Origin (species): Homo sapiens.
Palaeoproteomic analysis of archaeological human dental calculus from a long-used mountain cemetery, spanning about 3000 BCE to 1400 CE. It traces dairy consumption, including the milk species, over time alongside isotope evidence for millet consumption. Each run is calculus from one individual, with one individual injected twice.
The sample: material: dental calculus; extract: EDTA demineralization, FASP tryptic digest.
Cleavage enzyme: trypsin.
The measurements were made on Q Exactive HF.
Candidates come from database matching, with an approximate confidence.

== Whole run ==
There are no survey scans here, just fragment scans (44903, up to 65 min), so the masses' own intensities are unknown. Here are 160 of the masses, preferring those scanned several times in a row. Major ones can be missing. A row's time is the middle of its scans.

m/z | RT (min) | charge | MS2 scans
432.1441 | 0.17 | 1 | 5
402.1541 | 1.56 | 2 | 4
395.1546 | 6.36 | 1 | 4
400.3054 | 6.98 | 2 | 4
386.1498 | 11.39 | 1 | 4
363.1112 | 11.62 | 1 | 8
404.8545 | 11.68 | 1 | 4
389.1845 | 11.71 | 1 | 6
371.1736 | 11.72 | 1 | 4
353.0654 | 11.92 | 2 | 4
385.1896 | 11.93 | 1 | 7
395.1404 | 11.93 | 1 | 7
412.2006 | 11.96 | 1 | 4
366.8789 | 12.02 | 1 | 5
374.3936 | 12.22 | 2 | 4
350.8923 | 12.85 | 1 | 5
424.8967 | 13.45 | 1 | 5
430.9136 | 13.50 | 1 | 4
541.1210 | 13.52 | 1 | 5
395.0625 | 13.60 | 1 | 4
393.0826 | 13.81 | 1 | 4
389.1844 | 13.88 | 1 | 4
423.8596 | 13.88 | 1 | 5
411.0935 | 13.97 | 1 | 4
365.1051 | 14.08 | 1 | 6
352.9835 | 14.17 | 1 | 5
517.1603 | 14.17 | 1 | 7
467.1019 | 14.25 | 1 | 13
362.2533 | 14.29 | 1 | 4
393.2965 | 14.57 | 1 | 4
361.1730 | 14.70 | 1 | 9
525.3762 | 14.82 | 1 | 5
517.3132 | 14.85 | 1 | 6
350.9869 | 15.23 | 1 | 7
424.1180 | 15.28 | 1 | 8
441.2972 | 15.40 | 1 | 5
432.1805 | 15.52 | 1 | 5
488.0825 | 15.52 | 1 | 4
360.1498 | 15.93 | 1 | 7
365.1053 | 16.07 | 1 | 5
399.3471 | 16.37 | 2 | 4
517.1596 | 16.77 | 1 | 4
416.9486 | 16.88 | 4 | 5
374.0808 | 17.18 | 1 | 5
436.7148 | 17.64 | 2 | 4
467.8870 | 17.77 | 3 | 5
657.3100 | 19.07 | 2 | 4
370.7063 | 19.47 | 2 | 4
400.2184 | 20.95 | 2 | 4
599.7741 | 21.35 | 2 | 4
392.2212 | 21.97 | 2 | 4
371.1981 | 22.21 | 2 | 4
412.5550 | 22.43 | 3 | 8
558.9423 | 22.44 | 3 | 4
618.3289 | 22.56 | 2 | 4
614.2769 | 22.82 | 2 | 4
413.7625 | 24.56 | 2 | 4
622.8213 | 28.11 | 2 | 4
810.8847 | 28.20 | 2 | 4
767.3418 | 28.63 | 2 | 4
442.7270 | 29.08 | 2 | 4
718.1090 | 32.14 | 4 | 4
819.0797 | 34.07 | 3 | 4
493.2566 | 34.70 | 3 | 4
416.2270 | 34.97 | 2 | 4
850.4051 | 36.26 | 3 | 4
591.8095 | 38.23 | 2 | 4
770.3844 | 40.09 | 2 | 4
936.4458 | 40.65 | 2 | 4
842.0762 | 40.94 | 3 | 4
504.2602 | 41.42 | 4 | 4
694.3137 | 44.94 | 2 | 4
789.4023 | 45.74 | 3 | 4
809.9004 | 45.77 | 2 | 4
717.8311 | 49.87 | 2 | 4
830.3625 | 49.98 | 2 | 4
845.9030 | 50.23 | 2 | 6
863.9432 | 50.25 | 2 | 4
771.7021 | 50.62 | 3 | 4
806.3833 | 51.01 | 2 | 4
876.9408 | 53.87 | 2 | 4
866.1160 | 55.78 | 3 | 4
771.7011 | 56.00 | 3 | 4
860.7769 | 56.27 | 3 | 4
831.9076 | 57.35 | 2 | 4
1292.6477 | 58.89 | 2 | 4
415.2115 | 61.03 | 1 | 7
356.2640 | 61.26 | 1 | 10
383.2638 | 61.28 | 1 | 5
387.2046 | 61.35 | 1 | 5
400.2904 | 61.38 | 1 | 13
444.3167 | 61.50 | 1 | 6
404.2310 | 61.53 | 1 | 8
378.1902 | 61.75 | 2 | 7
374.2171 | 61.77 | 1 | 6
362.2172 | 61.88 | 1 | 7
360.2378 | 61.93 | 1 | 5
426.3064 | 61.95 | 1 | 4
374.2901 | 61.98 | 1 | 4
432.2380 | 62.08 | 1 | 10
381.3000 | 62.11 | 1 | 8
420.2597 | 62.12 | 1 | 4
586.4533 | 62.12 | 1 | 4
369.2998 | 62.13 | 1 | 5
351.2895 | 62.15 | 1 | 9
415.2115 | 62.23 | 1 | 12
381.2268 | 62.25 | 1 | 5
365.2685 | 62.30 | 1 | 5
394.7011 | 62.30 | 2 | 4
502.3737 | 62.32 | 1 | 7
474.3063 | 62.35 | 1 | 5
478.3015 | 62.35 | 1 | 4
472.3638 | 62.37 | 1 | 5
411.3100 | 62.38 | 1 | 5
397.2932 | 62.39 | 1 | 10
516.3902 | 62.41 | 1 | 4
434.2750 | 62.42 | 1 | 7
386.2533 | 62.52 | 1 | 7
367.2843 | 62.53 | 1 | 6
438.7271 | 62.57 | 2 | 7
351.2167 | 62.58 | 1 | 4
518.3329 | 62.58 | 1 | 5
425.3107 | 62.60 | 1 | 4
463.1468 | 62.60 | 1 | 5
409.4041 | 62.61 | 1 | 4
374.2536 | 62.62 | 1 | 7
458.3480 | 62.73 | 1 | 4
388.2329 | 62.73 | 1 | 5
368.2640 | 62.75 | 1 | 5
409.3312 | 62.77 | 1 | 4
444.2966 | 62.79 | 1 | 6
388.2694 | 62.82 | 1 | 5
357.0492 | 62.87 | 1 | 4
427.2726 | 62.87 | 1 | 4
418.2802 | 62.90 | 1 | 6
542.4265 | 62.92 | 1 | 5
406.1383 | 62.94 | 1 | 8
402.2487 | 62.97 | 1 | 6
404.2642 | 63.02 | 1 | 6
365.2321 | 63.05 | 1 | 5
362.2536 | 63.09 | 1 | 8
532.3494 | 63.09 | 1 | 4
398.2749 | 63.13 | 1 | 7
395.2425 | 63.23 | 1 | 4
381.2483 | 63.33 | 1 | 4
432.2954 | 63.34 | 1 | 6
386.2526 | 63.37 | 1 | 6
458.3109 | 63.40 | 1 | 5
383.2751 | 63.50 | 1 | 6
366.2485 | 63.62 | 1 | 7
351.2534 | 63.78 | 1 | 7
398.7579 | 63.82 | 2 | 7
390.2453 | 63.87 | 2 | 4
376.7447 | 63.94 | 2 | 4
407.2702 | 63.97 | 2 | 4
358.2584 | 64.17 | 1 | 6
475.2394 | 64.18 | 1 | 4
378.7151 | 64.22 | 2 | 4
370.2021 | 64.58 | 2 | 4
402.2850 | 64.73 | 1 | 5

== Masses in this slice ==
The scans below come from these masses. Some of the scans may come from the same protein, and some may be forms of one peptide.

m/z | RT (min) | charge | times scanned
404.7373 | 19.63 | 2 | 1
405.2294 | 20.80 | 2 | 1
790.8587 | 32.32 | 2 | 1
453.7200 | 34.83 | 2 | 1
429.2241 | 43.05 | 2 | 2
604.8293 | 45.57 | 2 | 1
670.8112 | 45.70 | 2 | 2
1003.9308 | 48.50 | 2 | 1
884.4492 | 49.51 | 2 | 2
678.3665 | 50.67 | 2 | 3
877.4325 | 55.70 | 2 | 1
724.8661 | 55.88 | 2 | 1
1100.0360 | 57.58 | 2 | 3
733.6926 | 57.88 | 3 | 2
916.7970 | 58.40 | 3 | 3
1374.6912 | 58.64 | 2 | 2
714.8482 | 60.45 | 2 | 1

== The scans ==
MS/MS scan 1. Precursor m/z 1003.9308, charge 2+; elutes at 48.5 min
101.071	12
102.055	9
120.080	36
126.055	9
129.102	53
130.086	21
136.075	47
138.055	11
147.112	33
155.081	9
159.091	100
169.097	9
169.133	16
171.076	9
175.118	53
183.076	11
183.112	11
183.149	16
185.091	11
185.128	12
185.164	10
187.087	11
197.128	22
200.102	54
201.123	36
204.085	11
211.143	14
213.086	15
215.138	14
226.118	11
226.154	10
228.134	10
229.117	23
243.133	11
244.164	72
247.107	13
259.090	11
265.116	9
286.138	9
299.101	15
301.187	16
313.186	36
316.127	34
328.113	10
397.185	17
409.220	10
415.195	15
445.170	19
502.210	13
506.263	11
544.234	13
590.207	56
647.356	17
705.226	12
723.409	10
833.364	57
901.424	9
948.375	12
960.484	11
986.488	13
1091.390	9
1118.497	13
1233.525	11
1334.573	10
Fragment assignments:
- a_1, 102.055
- immonium F, 120.080
- y_1-18, 129.102
- y_1-17, 130.086
- y_1, 147.112
- immonium W, 159.091
- a_2, 201.123
- y_2-18, 226.154
- b_2, 229.117
- y_2, 244.164
- int. DGL, 286.138
- int. DPN[+0.9840], 328.113
- b_3-18, 397.185
- b_3, 415.195
- int. WEE, 445.170
- y_4, 506.263
- b_4, 544.234
- int. PN[+0.9840]DFD, 590.207
- y_7, 833.364
- y_10, 1118.497
- y_11, 1233.525
- y_12, 1334.573
Best match: EVWEETDGLDPN[+0.9840]DFDPK [strong, 95%]

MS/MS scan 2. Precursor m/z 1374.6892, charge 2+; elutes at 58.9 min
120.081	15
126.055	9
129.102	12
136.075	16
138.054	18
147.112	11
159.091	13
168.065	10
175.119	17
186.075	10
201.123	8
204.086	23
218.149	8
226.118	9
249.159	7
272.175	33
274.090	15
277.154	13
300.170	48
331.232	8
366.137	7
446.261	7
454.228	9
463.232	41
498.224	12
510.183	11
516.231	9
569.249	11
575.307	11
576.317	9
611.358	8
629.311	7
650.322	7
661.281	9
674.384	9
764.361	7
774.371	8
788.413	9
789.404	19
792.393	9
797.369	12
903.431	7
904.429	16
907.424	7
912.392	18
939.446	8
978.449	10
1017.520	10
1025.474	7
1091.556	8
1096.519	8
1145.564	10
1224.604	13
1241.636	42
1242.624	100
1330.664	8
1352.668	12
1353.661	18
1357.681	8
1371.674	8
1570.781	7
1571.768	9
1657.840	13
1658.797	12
Fragment assignments:
- y_1-18, 129.102
- immonium Y, 136.075
- y_1, 147.112
- immonium W, 159.091
- y_2-17, 201.123
- y_2, 218.149
- int. QP, 226.118
- int. LY-28, 249.159
- a_2, 272.175
- int. LY, 277.154
- b_2, 300.170
- y_3, 331.232
- y_4, 446.261
- int. PGALD, 454.228
- b_3, 463.232
- y_5, 575.307
- b_4, 576.317
- y_6, 674.384
- b_6-18, 774.371
- y_7, 789.404
- b_6, 792.393
- y_8, 904.429
- b_7, 907.424
- b_8, 978.449
- y_9, 1017.520
- b_9, 1091.556
- y_11, 1145.564
- y_12-18, 1224.604
- y_12, 1242.624
- y_13-18, 1352.668
- y_13-17, 1353.661
- y_15, 1570.781
- y_16, 1657.840
Best match: WLYLSEN[+0.9840]ALSSLQPGALDDVEN[+0.9840]LAK [very strong, 98%]

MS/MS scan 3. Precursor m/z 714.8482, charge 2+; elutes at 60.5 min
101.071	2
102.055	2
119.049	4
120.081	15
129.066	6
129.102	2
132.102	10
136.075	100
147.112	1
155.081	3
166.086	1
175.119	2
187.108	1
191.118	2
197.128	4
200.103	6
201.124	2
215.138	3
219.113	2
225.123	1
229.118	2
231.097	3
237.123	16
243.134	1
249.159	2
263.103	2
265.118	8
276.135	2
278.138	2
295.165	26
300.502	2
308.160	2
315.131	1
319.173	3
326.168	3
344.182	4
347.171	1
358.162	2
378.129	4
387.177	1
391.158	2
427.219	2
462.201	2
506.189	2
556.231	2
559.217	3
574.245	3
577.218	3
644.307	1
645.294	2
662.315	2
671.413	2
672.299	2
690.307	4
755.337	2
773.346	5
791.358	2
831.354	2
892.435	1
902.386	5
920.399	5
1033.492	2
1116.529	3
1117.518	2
Fragment assignments:
- a_2, 101.071
- immonium E, 102.055
- immonium F, 120.081
- b_2, 129.066
- y_1, 132.102
- immonium Y, 136.075
- int. AF-28, 191.118
- int. LT-18, 197.128
- b_3, 200.103
- int. DL-28, 201.124
- int. LT, 215.138
- int. AF, 219.113
- int. EL-18, 225.123
- int. DL, 229.118
- int. TE, 231.097
- int. TY-28, 237.123
- int. EL, 243.134
- int. FD, 263.103
- int. TY, 265.118
- int. GAF, 276.135
- y_2, 295.165
- a_4, 319.173
- int. LTE-18, 326.168
- int. LTE, 344.182
- b_4, 347.171
- int. FDD, 378.129
- int. GAFD, 391.158
- b_5, 462.201
- b_6-18, 559.217
- a_7, 662.315
- b_7-18, 672.299
- b_7, 690.307
- b_8-18, 773.346
- b_8, 791.358
- b_9-18, 902.386
- b_9, 920.399
- b_10, 1033.492
- b_11-18, 1116.529
Best match: AGAFDDLTELTYL [very strong, 99%]

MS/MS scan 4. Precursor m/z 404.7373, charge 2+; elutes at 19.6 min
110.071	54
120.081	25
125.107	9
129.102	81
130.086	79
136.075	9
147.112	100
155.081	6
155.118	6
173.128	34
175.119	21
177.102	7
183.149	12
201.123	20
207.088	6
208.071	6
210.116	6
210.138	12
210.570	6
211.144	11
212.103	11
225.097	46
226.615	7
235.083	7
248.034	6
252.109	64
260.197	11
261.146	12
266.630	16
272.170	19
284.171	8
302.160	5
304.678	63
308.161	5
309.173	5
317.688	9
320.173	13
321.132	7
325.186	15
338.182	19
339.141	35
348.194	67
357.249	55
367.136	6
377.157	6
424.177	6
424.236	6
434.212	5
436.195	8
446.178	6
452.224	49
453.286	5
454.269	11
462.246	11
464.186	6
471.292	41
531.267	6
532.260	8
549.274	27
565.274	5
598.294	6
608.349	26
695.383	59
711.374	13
Fragment assignments:
- immonium H, 110.071
- y_1-18, 129.102
- y_1-17, 130.086
- y_1, 147.112
- a_2, 173.128
- int. PL-28, 183.149
- b_2, 201.123
- int. SH-18, 207.088
- int. PL, 211.144
- int. NP, 212.103
- int. SH, 225.097
- b_4^2, 226.615
- int. HN, 252.109
- y_2, 260.197
- b_5-17^2, 266.630
- y_5^2, 304.678
- b_3-18, 320.173
- int. SHN-18, 321.132
- int. NPL, 325.186
- b_3, 338.182
- int. SHN, 339.141
- y_6^2, 348.194
- y_3, 357.249
- b_4-18, 434.212
- int. SHNP, 436.195
- b_4, 452.224
- y_4-17, 454.269
- int. HNPL, 462.246
- y_4, 471.292
- b_5-18, 531.267
- b_5, 549.274
- y_5, 608.349
- y_6, 695.383
Best match: LSHNPLK [very strong, 99%]

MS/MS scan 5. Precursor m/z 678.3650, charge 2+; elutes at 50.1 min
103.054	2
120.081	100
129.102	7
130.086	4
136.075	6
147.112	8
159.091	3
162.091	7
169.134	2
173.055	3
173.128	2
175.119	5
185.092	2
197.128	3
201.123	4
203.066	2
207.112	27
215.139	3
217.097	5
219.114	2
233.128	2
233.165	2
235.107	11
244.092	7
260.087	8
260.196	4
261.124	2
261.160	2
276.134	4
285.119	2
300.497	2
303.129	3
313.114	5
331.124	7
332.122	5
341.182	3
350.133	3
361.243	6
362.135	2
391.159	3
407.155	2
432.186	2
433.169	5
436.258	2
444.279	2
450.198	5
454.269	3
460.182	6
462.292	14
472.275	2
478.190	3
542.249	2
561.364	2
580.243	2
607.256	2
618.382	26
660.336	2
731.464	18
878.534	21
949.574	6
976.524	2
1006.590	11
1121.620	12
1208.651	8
Fragment assignments:
- immonium F, 120.081
- y_1-18, 129.102
- y_1-17, 130.086
- y_1, 147.112
- int. DG, 173.055
- int. VT-28, 173.128
- int. TL-18, 197.128
- int. VT, 201.123
- int. SD, 203.066
- a_2, 207.112
- int. TL, 215.139
- b_2-18, 217.097
- int. AF, 219.114
- int. FL-28, 233.165
- b_2, 235.107
- int. DGA, 244.092
- int. SDG, 260.087
- y_2, 260.196
- int. FL, 261.160
- int. GAF, 276.134
- int. SDGA, 331.124
- b_3-18, 332.122
- b_3, 350.133
- y_3, 361.243
- int. DGAF, 391.159
- b_4, 407.155
- y_4-18, 444.279
- a_5, 450.198
- b_5-18, 460.182
- y_4, 462.292
- b_5, 478.190
- y_5, 561.364
- b_6-18, 607.256
- y_6, 618.382
- y_7, 731.464
- y_8, 878.534
- y_9, 949.574
- y_10, 1006.590
- y_11, 1121.620
- y_12, 1208.651
Best match: FSDGAFLGVTTLK [very strong, 99%]

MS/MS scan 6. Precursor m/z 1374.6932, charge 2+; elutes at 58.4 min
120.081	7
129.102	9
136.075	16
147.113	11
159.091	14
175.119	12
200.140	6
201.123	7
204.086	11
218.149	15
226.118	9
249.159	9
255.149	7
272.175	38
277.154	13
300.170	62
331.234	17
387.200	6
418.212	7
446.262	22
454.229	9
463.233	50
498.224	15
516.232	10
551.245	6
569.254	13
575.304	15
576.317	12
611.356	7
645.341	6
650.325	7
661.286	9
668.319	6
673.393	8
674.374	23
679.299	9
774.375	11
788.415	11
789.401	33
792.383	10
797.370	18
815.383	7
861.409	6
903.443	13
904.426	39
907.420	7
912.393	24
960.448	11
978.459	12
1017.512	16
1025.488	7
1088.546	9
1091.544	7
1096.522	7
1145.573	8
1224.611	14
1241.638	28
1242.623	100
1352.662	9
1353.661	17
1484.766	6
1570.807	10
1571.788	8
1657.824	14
Same precursor as scan 2. Recurring here: scan 2's y_6, y_7, y_8, y_9, y_11, y_12, y_15 and y_16.
Fragment assignments:
- y_1-18, 129.102
- immonium Y, 136.075
- y_1, 147.113
- immonium W, 159.091
- y_2-18, 200.140
- y_2-17, 201.123
- y_2, 218.149
- int. QP, 226.118
- int. LY-28, 249.159
- a_2, 272.175
- int. LY, 277.154
- b_2, 300.170
- y_3, 331.234
- y_4, 446.262
- int. PGALD, 454.229
- b_3, 463.233
- int. PGALDD, 569.254
- y_5, 575.304
- b_4, 576.317
- b_5-18, 645.341
- y_6, 674.374
- b_6-18, 774.375
- y_7, 789.401
- b_6, 792.383
- y_8, 904.426
- b_7, 907.420
- b_8-18, 960.448
- b_8, 978.459
- y_9, 1017.512
- y_10, 1088.546
- b_9, 1091.544
- y_11, 1145.573
- y_12-18, 1224.611
- y_12, 1242.623
- y_13-18, 1352.662
- y_13-17, 1353.661
- y_15, 1570.807
- y_16, 1657.824
Best match: WLYLSEN[+0.9840]ALSSLQPGALDDVEN[+0.9840]LAK [very strong, 98%]

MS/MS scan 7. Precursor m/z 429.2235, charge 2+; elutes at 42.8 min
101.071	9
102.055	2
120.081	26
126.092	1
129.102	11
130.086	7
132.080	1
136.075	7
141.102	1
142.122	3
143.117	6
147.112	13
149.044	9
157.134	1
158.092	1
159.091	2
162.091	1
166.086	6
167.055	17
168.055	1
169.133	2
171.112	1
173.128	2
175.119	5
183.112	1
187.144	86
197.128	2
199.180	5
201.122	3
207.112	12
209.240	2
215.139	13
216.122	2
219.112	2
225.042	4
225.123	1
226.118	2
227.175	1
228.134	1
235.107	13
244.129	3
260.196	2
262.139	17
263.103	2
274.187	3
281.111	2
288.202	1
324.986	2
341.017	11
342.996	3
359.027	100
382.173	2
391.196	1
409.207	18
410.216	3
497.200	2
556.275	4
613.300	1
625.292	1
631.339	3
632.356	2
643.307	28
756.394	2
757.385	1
Fragment assignments:
- immonium F, 120.081
- y_1-18, 129.102
- y_1-17, 130.086
- y_1, 147.112
- int. LS-28, 173.128
- int. LS-18, 183.112
- a_2, 187.144
- b_2-18, 197.128
- int. LS, 201.122
- int. SF-28, 207.112
- b_2, 215.139
- int. SF, 235.107
- y_2-18, 244.129
- y_2, 262.139
- int. FN[+0.9840], 263.103
- int. SFF, 382.173
- y_3-18, 391.196
- y_3, 409.207
- int. SFFN[+0.9840], 497.200
- y_4, 556.275
- y_5-18, 625.292
- y_5, 643.307
- y_6, 756.394
Best match: TLSFFN[+0.9840]K [very strong, 99%]

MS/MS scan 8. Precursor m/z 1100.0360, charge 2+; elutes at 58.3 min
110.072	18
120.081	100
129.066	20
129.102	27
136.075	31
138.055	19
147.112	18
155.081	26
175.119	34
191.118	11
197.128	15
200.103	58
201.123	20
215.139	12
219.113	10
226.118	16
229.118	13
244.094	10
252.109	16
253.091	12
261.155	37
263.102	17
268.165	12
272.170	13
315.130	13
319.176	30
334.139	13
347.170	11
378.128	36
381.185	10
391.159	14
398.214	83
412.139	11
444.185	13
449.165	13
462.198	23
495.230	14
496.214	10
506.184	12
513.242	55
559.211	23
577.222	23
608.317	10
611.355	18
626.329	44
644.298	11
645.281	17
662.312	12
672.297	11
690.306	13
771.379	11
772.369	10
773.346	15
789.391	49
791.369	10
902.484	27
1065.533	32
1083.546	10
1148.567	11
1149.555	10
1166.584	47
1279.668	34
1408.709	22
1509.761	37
Relative to scan 3, this peptide measures about 770.38 Da heavier. Shared peaks include that scan's b_2, b_3, b_4, b_5 and b_7. Shifted by that mass: scan 3's y_2 to 1065.533 (y_8 here).
Fragment assignments:
- immonium H, 110.072
- immonium F, 120.081
- b_2, 129.066
- y_1-18, 129.102
- immonium Y, 136.075
- y_1, 147.112
- int. AF-28, 191.118
- int. LT-18, 197.128
- b_3, 200.103
- int. DL-28, 201.123
- int. LT, 215.139
- int. AF, 219.113
- int. DL, 229.118
- int. HN, 252.109
- int. DH, 253.091
- y_2, 261.155
- int. FD, 263.102
- a_4, 319.176
- int. AFD, 334.139
- b_4, 347.170
- int. FDD, 378.128
- y_3-17, 381.185
- int. GAFD, 391.159
- y_3, 398.214
- b_5-18, 444.185
- int. AFDD, 449.165
- b_5, 462.198
- y_4-18, 495.230
- y_4-17, 496.214
- y_4, 513.242
- b_6-18, 559.211
- b_6, 577.222
- y_5-18, 608.317
- y_5, 626.329
- a_7, 662.312
- b_7-18, 672.297
- b_7, 690.306
- y_6-18, 771.379
- y_6-17, 772.369
- b_8-18, 773.346
- y_6, 789.391
- y_8, 1065.533
- y_9-18, 1148.567
- y_9-17, 1149.555
- y_9, 1166.584
- y_10, 1279.668
- y_11, 1408.709
- y_12, 1509.761
Best match: AGAFDDLTELTYLYLDHNK [very strong, 99%]

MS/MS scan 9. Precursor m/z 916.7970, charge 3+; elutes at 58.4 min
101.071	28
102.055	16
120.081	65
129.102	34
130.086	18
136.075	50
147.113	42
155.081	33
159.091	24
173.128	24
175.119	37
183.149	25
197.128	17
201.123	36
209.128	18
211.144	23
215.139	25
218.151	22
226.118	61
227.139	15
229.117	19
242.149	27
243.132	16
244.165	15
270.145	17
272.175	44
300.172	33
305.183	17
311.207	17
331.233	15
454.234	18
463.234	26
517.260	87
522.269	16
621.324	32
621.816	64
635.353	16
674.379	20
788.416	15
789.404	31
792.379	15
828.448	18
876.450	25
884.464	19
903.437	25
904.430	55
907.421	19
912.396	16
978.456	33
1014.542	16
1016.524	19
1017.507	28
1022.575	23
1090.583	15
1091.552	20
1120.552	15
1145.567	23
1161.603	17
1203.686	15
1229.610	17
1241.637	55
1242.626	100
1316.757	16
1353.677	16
Same neutral mass as scan 6, in a different charge state and at about the same time. Recurring here: scan 6's y_2, y_3, y_6, y_7, y_8, y_9, y_11 and y_12.
Fragment assignments:
- immonium Q, 101.071
- immonium E, 102.055
- y_1-18, 129.102
- y_1-17, 130.086
- immonium Y, 136.075
- y_1, 147.113
- int. PG, 155.081
- immonium W, 159.091
- y_2-17, 201.123
- y_2, 218.151
- int. QP, 226.118
- int. LD, 229.117
- int. LQ, 242.149
- a_2, 272.175
- b_2, 300.172
- y_3, 331.233
- int. PGALD, 454.234
- b_3, 463.234
- y_12^2, 621.816
- y_6, 674.379
- y_7, 789.404
- b_6, 792.379
- y_8, 904.430
- b_7, 907.421
- b_8, 978.456
- y_9, 1017.507
- b_9, 1091.552
- y_11, 1145.567
- y_12, 1242.626
- y_13-17, 1353.677
Best match: WLYLSEN[+0.9840]ALSSLQPGALDDVEN[+0.9840]LAK [strong, 95%]

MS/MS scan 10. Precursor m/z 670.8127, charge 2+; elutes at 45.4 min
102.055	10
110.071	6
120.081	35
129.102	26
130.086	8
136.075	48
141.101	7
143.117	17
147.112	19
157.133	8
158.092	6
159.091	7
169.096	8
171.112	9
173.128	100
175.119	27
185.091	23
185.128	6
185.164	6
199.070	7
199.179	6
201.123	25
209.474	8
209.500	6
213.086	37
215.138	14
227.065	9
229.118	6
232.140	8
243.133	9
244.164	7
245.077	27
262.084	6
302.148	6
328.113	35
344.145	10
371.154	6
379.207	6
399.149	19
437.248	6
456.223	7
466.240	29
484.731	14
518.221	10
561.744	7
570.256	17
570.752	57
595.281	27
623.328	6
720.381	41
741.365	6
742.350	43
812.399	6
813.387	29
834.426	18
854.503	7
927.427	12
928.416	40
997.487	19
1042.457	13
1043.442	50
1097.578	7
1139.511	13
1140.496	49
Fragment assignments:
- immonium F, 120.081
- y_1-17, 158.092
- a_2, 173.128
- y_1, 175.119
- int. PD-28, 185.091
- b_2, 201.123
- int. PD, 213.086
- y_2, 232.140
- int. PDN[+0.9840], 328.113
- y_3, 379.207
- int. PDN[+0.9840]A, 399.149
- y_4, 466.240
- y_10-18^2, 561.744
- y_10^2, 570.752
- y_5, 595.281
- y_6, 742.350
- y_7, 813.387
- y_8, 928.416
- y_9, 1043.442
- y_10, 1140.496
Best match: SIPDN[+0.9840]AFQ[+0.9840]SFGR [very strong, 98%]

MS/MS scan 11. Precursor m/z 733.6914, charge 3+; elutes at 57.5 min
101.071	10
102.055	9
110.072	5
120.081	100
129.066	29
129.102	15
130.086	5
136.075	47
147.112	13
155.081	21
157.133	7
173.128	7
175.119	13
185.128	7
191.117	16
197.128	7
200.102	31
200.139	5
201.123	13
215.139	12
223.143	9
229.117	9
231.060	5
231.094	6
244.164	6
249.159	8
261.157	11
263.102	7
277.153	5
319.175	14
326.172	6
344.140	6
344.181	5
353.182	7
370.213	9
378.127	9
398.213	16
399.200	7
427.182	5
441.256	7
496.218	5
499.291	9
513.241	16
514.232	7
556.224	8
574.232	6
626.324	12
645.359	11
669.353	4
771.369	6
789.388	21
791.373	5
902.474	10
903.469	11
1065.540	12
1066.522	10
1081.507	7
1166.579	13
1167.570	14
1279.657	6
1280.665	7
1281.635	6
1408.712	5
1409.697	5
The same neutral mass as scan 8, at another charge. Shared peaks include that scan's y_3, y_4, y_5, y_6, y_8, y_9, y_10 and y_11.
Fragment assignments:
- a_2, 101.071
- immonium E, 102.055
- immonium H, 110.072
- immonium F, 120.081
- b_2, 129.066
- y_1-18, 129.102
- y_1-17, 130.086
- immonium Y, 136.075
- y_1, 147.112
- int. LT-18, 197.128
- b_3, 200.102
- int. DL-28, 201.123
- int. LT, 215.139
- int. DL, 229.117
- int. DD, 231.060
- int. YL-28, 249.159
- y_2, 261.157
- int. FD, 263.102
- int. YL, 277.153
- int. LTE-18, 326.172
- int. LTE, 344.181
- int. FDD, 378.127
- y_3, 398.213
- y_4-17, 496.218
- y_4, 513.241
- y_5, 626.324
- y_6-18, 771.369
- y_6, 789.388
- y_7, 902.474
- y_8, 1065.540
- y_9, 1166.579
- y_10, 1279.657
- y_10 iso1, 1280.665
- y_11, 1408.712
Best match: AGAFDDLTELTYLYLDHNK [very strong, 99%]

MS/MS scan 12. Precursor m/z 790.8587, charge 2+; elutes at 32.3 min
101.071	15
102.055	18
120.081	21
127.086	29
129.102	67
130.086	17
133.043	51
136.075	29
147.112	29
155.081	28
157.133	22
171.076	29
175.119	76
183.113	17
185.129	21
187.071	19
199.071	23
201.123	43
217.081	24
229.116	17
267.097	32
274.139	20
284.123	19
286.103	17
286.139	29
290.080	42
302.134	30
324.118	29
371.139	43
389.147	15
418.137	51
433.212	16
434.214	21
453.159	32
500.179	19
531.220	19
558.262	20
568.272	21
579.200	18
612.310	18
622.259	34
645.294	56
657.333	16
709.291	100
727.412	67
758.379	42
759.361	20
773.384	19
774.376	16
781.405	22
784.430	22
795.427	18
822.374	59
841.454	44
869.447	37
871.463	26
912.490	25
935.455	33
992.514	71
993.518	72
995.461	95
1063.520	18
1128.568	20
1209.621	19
Fragment assignments:
- immonium Q, 101.071
- a_1, 102.055
- immonium C(cam), 133.043
- y_1, 175.119
- a_2, 201.123
- b_2, 229.116
- b_3-18, 371.139
- b_3, 389.147
- int. C[+57.0215]EQ, 418.137
- b_4-18, 500.179
- int. C[+57.0215]EQL, 531.220
- y_5-64, 558.262
- y_5, 622.259
- y_6-64, 645.294
- y_6, 709.291
- y_7-64, 758.379
- y_7, 822.374
- y_8-64, 871.463
- y_8, 935.455
- y_9, 1063.520
Best match: Q[+0.9840]VC[+57.0215]EQLISGQM[+15.9949]N[+0.9840]R [moderate, 75%] / Q[+0.9840]VC[+57.0215]EQLISGQ[+0.9840]M[+15.9949]NR [very weak, 20%]

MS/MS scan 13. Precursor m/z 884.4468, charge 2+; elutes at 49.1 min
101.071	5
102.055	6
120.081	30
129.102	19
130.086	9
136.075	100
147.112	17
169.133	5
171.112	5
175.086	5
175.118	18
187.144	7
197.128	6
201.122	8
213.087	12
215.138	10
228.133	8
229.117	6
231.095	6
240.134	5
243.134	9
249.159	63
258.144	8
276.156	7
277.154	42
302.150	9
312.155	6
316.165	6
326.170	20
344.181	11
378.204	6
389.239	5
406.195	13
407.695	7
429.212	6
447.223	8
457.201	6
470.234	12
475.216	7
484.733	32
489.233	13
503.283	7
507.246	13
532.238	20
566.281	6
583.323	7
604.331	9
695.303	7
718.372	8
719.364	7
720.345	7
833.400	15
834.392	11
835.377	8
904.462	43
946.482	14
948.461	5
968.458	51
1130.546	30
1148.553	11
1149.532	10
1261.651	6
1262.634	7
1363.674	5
Fragment assignments:
- immonium E, 102.055
- y_1-18, 129.102
- y_1-17, 130.086
- immonium Y, 136.075
- y_1, 147.112
- int. TL-28, 187.144
- int. TL-18, 197.128
- int. LD-28, 201.122
- int. ET-18, 213.087
- int. TL, 215.138
- int. NL, 228.133
- int. LD, 229.117
- int. ET, 231.095
- int. LE, 243.134
- a_2, 249.159
- y_2-18, 258.144
- y_2, 276.156
- b_2, 277.154
- int. LW[+15.9949], 316.165
- int. LET-18, 326.170
- int. LET, 344.181
- a_3, 378.204
- y_3, 389.239
- b_3, 406.195
- b_4-18, 489.233
- y_4, 503.283
- b_4, 507.246
- y_5, 604.331
- y_6, 718.372
- y_7, 833.400
- y_8, 946.482
- y_9-18, 1130.546
- y_9, 1148.553
- y_10, 1261.651
Best match: YLETLW[+15.9949]LDNTNLEK [strong, 90%]

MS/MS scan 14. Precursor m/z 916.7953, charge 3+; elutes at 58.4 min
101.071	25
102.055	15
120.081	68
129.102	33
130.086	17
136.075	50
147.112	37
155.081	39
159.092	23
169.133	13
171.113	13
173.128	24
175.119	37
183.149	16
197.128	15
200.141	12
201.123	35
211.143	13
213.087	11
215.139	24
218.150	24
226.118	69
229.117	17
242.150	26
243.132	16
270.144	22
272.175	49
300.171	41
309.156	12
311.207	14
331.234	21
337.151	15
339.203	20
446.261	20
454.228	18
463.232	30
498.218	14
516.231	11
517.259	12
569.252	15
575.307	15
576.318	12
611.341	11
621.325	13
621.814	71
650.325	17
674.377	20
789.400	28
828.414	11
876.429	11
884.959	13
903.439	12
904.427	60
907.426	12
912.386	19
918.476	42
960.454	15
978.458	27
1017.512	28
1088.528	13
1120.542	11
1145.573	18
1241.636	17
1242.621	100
Same neutral mass as scan 2, in a different charge state. Recurring here: scan 2's y_4, y_5, y_6, y_7, y_8, y_9, y_11 and y_12.
Fragment assignments:
- immonium Q, 101.071
- immonium E, 102.055
- y_1-18, 129.102
- y_1-17, 130.086
- immonium Y, 136.075
- y_1, 147.112
- int. PG, 155.081
- immonium W, 159.092
- y_2-18, 200.141
- y_2-17, 201.123
- y_2, 218.150
- int. QP, 226.118
- int. LD, 229.117
- int. LQ, 242.150
- a_2, 272.175
- b_2, 300.171
- y_3, 331.234
- int. LQP, 339.203
- y_4, 446.261
- int. PGALD, 454.228
- b_3, 463.232
- y_5, 575.307
- b_4, 576.318
- y_12^2, 621.814
- y_6, 674.377
- y_7, 789.400
- y_8, 904.427
- b_7, 907.426
- b_8-18, 960.454
- b_8, 978.458
- y_9, 1017.512
- y_11, 1145.573
- y_12, 1242.621
Best match: WLYLSEN[+0.9840]ALSSLQPGALDDVEN[+0.9840]LAK [strong, 95%]

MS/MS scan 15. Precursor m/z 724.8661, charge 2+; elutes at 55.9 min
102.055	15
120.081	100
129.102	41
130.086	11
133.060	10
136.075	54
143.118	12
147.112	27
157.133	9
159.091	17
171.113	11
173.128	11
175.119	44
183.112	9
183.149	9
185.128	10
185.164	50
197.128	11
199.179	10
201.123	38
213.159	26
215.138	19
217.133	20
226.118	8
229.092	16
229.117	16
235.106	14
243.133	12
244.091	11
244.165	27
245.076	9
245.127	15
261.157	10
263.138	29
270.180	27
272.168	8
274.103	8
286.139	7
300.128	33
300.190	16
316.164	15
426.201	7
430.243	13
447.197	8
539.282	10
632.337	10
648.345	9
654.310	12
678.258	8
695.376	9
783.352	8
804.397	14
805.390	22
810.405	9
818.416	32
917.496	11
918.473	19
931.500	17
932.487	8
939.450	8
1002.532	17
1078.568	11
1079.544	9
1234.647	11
Fragment assignments:
- immonium F, 120.081
- immonium W, 159.091
- y_1, 175.119
- int. PFA, 316.164
- y_5, 632.337
- y_6, 818.416
- y_7, 931.500
- y_8, 1002.532
Best match: SDPFAIWQITDR [moderate, 80%] / none of these [very weak, 20%]

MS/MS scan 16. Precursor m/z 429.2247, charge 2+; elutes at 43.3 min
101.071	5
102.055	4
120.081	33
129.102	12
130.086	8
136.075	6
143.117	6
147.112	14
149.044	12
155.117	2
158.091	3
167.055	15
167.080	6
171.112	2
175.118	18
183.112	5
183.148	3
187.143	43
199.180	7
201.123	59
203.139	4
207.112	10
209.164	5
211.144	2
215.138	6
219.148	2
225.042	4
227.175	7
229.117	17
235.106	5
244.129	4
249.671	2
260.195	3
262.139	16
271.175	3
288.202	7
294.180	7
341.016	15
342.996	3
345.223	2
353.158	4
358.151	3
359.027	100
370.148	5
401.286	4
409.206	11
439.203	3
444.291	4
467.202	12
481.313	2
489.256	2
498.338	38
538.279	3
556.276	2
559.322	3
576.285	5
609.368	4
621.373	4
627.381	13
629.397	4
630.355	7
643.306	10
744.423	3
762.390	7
The same precursor as scan 7. The peaks in common include scan 7's b_2, y_1, y_2, y_3, y_4 and y_5.
Fragment assignments:
- immonium F, 120.081
- y_1-18, 129.102
- y_1-17, 130.086
- y_1, 147.112
- a_2, 187.143
- b_2, 215.138
- y_2-18, 244.129
- y_2, 262.139
- y_3, 409.206
- y_4, 556.276
- y_5, 643.306
Best match: TLSFFN[+0.9840]K [strong, 90%]

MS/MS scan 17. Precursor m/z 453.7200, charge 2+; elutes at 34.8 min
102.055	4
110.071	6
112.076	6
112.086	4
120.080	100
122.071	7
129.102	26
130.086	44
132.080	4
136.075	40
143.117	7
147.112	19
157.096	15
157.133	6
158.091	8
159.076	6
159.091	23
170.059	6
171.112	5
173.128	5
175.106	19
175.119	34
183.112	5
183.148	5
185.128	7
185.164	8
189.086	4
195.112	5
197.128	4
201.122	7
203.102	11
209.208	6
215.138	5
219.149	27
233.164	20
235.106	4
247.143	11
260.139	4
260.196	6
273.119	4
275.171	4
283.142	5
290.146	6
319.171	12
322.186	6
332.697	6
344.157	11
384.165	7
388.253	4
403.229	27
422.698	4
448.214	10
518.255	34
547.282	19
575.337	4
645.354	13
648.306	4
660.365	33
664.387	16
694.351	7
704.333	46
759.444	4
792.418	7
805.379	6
Fragment assignments:
- immonium R-17, 112.086
- y_1-17, 158.091
- immonium W, 159.091
- a_2, 175.106
- y_1, 175.119
- b_2, 203.102
- y_2-17, 273.119
- y_2, 290.146
- y_5-17^2, 344.157
- y_3, 403.229
- y_4, 518.255
- y_5, 704.333
- y_6, 805.379
Best match: TTWDIDR [very strong, 99%]

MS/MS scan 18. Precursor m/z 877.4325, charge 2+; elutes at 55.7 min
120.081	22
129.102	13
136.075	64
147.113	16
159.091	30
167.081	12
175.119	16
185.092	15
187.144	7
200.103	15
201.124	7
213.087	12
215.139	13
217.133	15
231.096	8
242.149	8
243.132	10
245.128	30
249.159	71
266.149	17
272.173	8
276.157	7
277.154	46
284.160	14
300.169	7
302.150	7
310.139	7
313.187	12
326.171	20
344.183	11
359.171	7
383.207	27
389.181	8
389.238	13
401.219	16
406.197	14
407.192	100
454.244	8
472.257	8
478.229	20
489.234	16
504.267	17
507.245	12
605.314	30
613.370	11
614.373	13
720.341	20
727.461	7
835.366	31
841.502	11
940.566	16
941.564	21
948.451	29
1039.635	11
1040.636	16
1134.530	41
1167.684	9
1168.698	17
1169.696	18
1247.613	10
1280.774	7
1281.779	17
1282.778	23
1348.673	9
Relative to scan 13, this peptide measures about 14.03 Da lighter. The peaks in common include that scan's b_2, b_3, b_4, y_1, y_2 and y_3. Shifted by that mass: scan 13's y_9 to 1134.530, y_10 to 1247.613.
Fragment assignments:
- y_1-18, 129.102
- immonium Y, 136.075
- y_1, 147.113
- immonium W, 159.091
- int. TL-28, 187.144
- int. ET-18, 213.087
- int. TL, 215.139
- int. ET, 231.096
- int. LE, 243.132
- a_2, 249.159
- int. LW-28, 272.173
- y_2, 276.157
- b_2, 277.154
- int. LW, 300.169
- int. LET-18, 326.171
- int. LET, 344.183
- int. TLW-18, 383.207
- y_3, 389.238
- int. TLW, 401.219
- b_3, 406.197
- b_4-18, 489.234
- y_4, 504.267
- b_4, 507.245
- y_5, 605.314
- y_6, 720.341
- y_7, 835.366
- y_8, 948.451
- y_9, 1134.530
- y_10, 1247.613
- y_11, 1348.673
Best match: YLETLWLDN[+0.9840]TN[+0.9840]LEK [very strong, 99%]

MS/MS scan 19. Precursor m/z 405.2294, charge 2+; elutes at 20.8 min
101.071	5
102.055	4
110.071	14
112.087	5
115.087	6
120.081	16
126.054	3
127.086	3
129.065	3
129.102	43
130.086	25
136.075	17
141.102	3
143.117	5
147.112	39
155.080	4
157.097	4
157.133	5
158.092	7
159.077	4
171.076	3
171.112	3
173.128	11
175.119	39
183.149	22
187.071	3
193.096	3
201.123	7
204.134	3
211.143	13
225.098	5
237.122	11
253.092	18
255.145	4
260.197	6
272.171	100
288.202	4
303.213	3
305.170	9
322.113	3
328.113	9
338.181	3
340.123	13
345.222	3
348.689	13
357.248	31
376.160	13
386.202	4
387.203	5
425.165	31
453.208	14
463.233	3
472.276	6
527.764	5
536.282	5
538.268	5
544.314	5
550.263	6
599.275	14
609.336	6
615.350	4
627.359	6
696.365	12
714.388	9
Against scan 4, the neutral mass is about 0.98 Da heavier. Shared peaks include scan 4's b_2, b_3, y_1, y_2 and y_3. Moved by the same mass, divided by the ion's charge: scan 4's b_4 to 453.208, b_5 to 550.263, y_4 to 472.276, y_5 to 609.336, y_5^2 to 305.170.
Fragment assignments:
- immonium H, 110.071
- y_1-18, 129.102
- y_1-17, 130.086
- y_1, 147.112
- a_2, 173.128
- b_2, 201.123
- y_2, 260.197
- y_5^2, 305.170
- int. SHN[+0.9840]-18, 322.113
- b_3, 338.181
- int. SHN[+0.9840], 340.123
- y_6^2, 348.689
- y_3, 357.248
- b_4, 453.208
- y_4, 472.276
- b_5, 550.263
- y_5, 609.336
- y_6, 696.365
Best match: LSHN[+0.9840]PLK [very strong, 99%]

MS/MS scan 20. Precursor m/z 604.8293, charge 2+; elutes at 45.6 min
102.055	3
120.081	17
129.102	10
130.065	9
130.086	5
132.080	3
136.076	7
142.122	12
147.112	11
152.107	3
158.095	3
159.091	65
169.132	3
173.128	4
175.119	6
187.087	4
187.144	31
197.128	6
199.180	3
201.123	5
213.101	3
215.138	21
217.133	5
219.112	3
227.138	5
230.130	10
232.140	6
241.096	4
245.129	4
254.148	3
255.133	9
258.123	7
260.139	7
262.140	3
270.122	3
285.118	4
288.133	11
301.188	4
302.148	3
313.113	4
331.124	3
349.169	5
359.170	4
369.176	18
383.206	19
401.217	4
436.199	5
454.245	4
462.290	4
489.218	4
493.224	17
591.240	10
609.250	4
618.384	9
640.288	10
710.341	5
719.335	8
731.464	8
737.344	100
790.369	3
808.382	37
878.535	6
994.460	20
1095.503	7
Against scan 5, this peptide measures about 147.07 Da lighter. Shared peaks include that scan's y_1, y_4, y_6, y_7 and y_8. Shifted by that mass: scan 5's b_5 to 331.124 (b_4 here).
Fragment assignments:
- immonium F, 120.081
- y_1-18, 129.102
- y_1-17, 130.086
- y_1, 147.112
- b_4-18, 313.113
- b_4, 331.124
- y_4, 462.290
- y_6, 618.384
- y_7, 731.464
- y_8, 878.535
Best match: SDGAFLGVTTLK [strong, 85%] / none of these [very weak, 15%]

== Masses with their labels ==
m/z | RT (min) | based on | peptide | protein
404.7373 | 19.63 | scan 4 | LSHNPLK | CHAD
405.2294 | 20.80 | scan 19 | LSHN[+0.9840]PLK | CHAD
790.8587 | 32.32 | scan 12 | Q[+0.9840]VC[+57.0215]EQLISGQM[+15.9949]N[+0.9840]R (site uncertain) | COL12A1
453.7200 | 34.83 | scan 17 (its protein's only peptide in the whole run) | TTWDIDR | MGAM2 (rests on one peptide)
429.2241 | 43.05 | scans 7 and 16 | TLSFFN[+0.9840]K | COL12A1
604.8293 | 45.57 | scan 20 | SDGAFLGVTTLK | CHAD
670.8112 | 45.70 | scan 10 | SIPDN[+0.9840]AFQ[+0.9840]SFGR | CHAD
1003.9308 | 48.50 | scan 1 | EVWEETDGLDPN[+0.9840]DFDPK | NUCB2
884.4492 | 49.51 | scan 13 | YLETLW[+15.9949]LDNTNLEK | CHAD
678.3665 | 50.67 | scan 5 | FSDGAFLGVTTLK | CHAD
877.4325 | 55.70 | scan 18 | YLETLWLDN[+0.9840]TN[+0.9840]LEK | CHAD
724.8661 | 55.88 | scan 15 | SDPFAIWQITDR (uncertain) | COL12A1, if the peptide is right
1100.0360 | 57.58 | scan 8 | AGAFDDLTELTYLYLDHNK | CHAD
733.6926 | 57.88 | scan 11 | AGAFDDLTELTYLYLDHNK | CHAD
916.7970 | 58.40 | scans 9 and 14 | WLYLSEN[+0.9840]ALSSLQPGALDDVEN[+0.9840]LAK | CHAD
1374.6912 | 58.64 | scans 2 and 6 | WLYLSEN[+0.9840]ALSSLQPGALDDVEN[+0.9840]LAK | CHAD
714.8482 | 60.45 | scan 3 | AGAFDDLTELTYL | CHAD

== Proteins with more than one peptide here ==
- Scans 2, 3, 4, 5, 6, 8, 9, 10, 11, 13, 14, 18, 19 and 20: 8 peptides of Chondroadherin (CHAD, O15335). These scans cover residues 116-134, 175-199 and 226-271 of its 359 residues.
- Scans 7, 12 and 16: 2 peptides of Collagen alpha-1(XII) chain (COL12A1, Q99715). These scans cover residues 2618-2624 and 2910-2922 of its 3063 residues. Scan 15 may belong here too.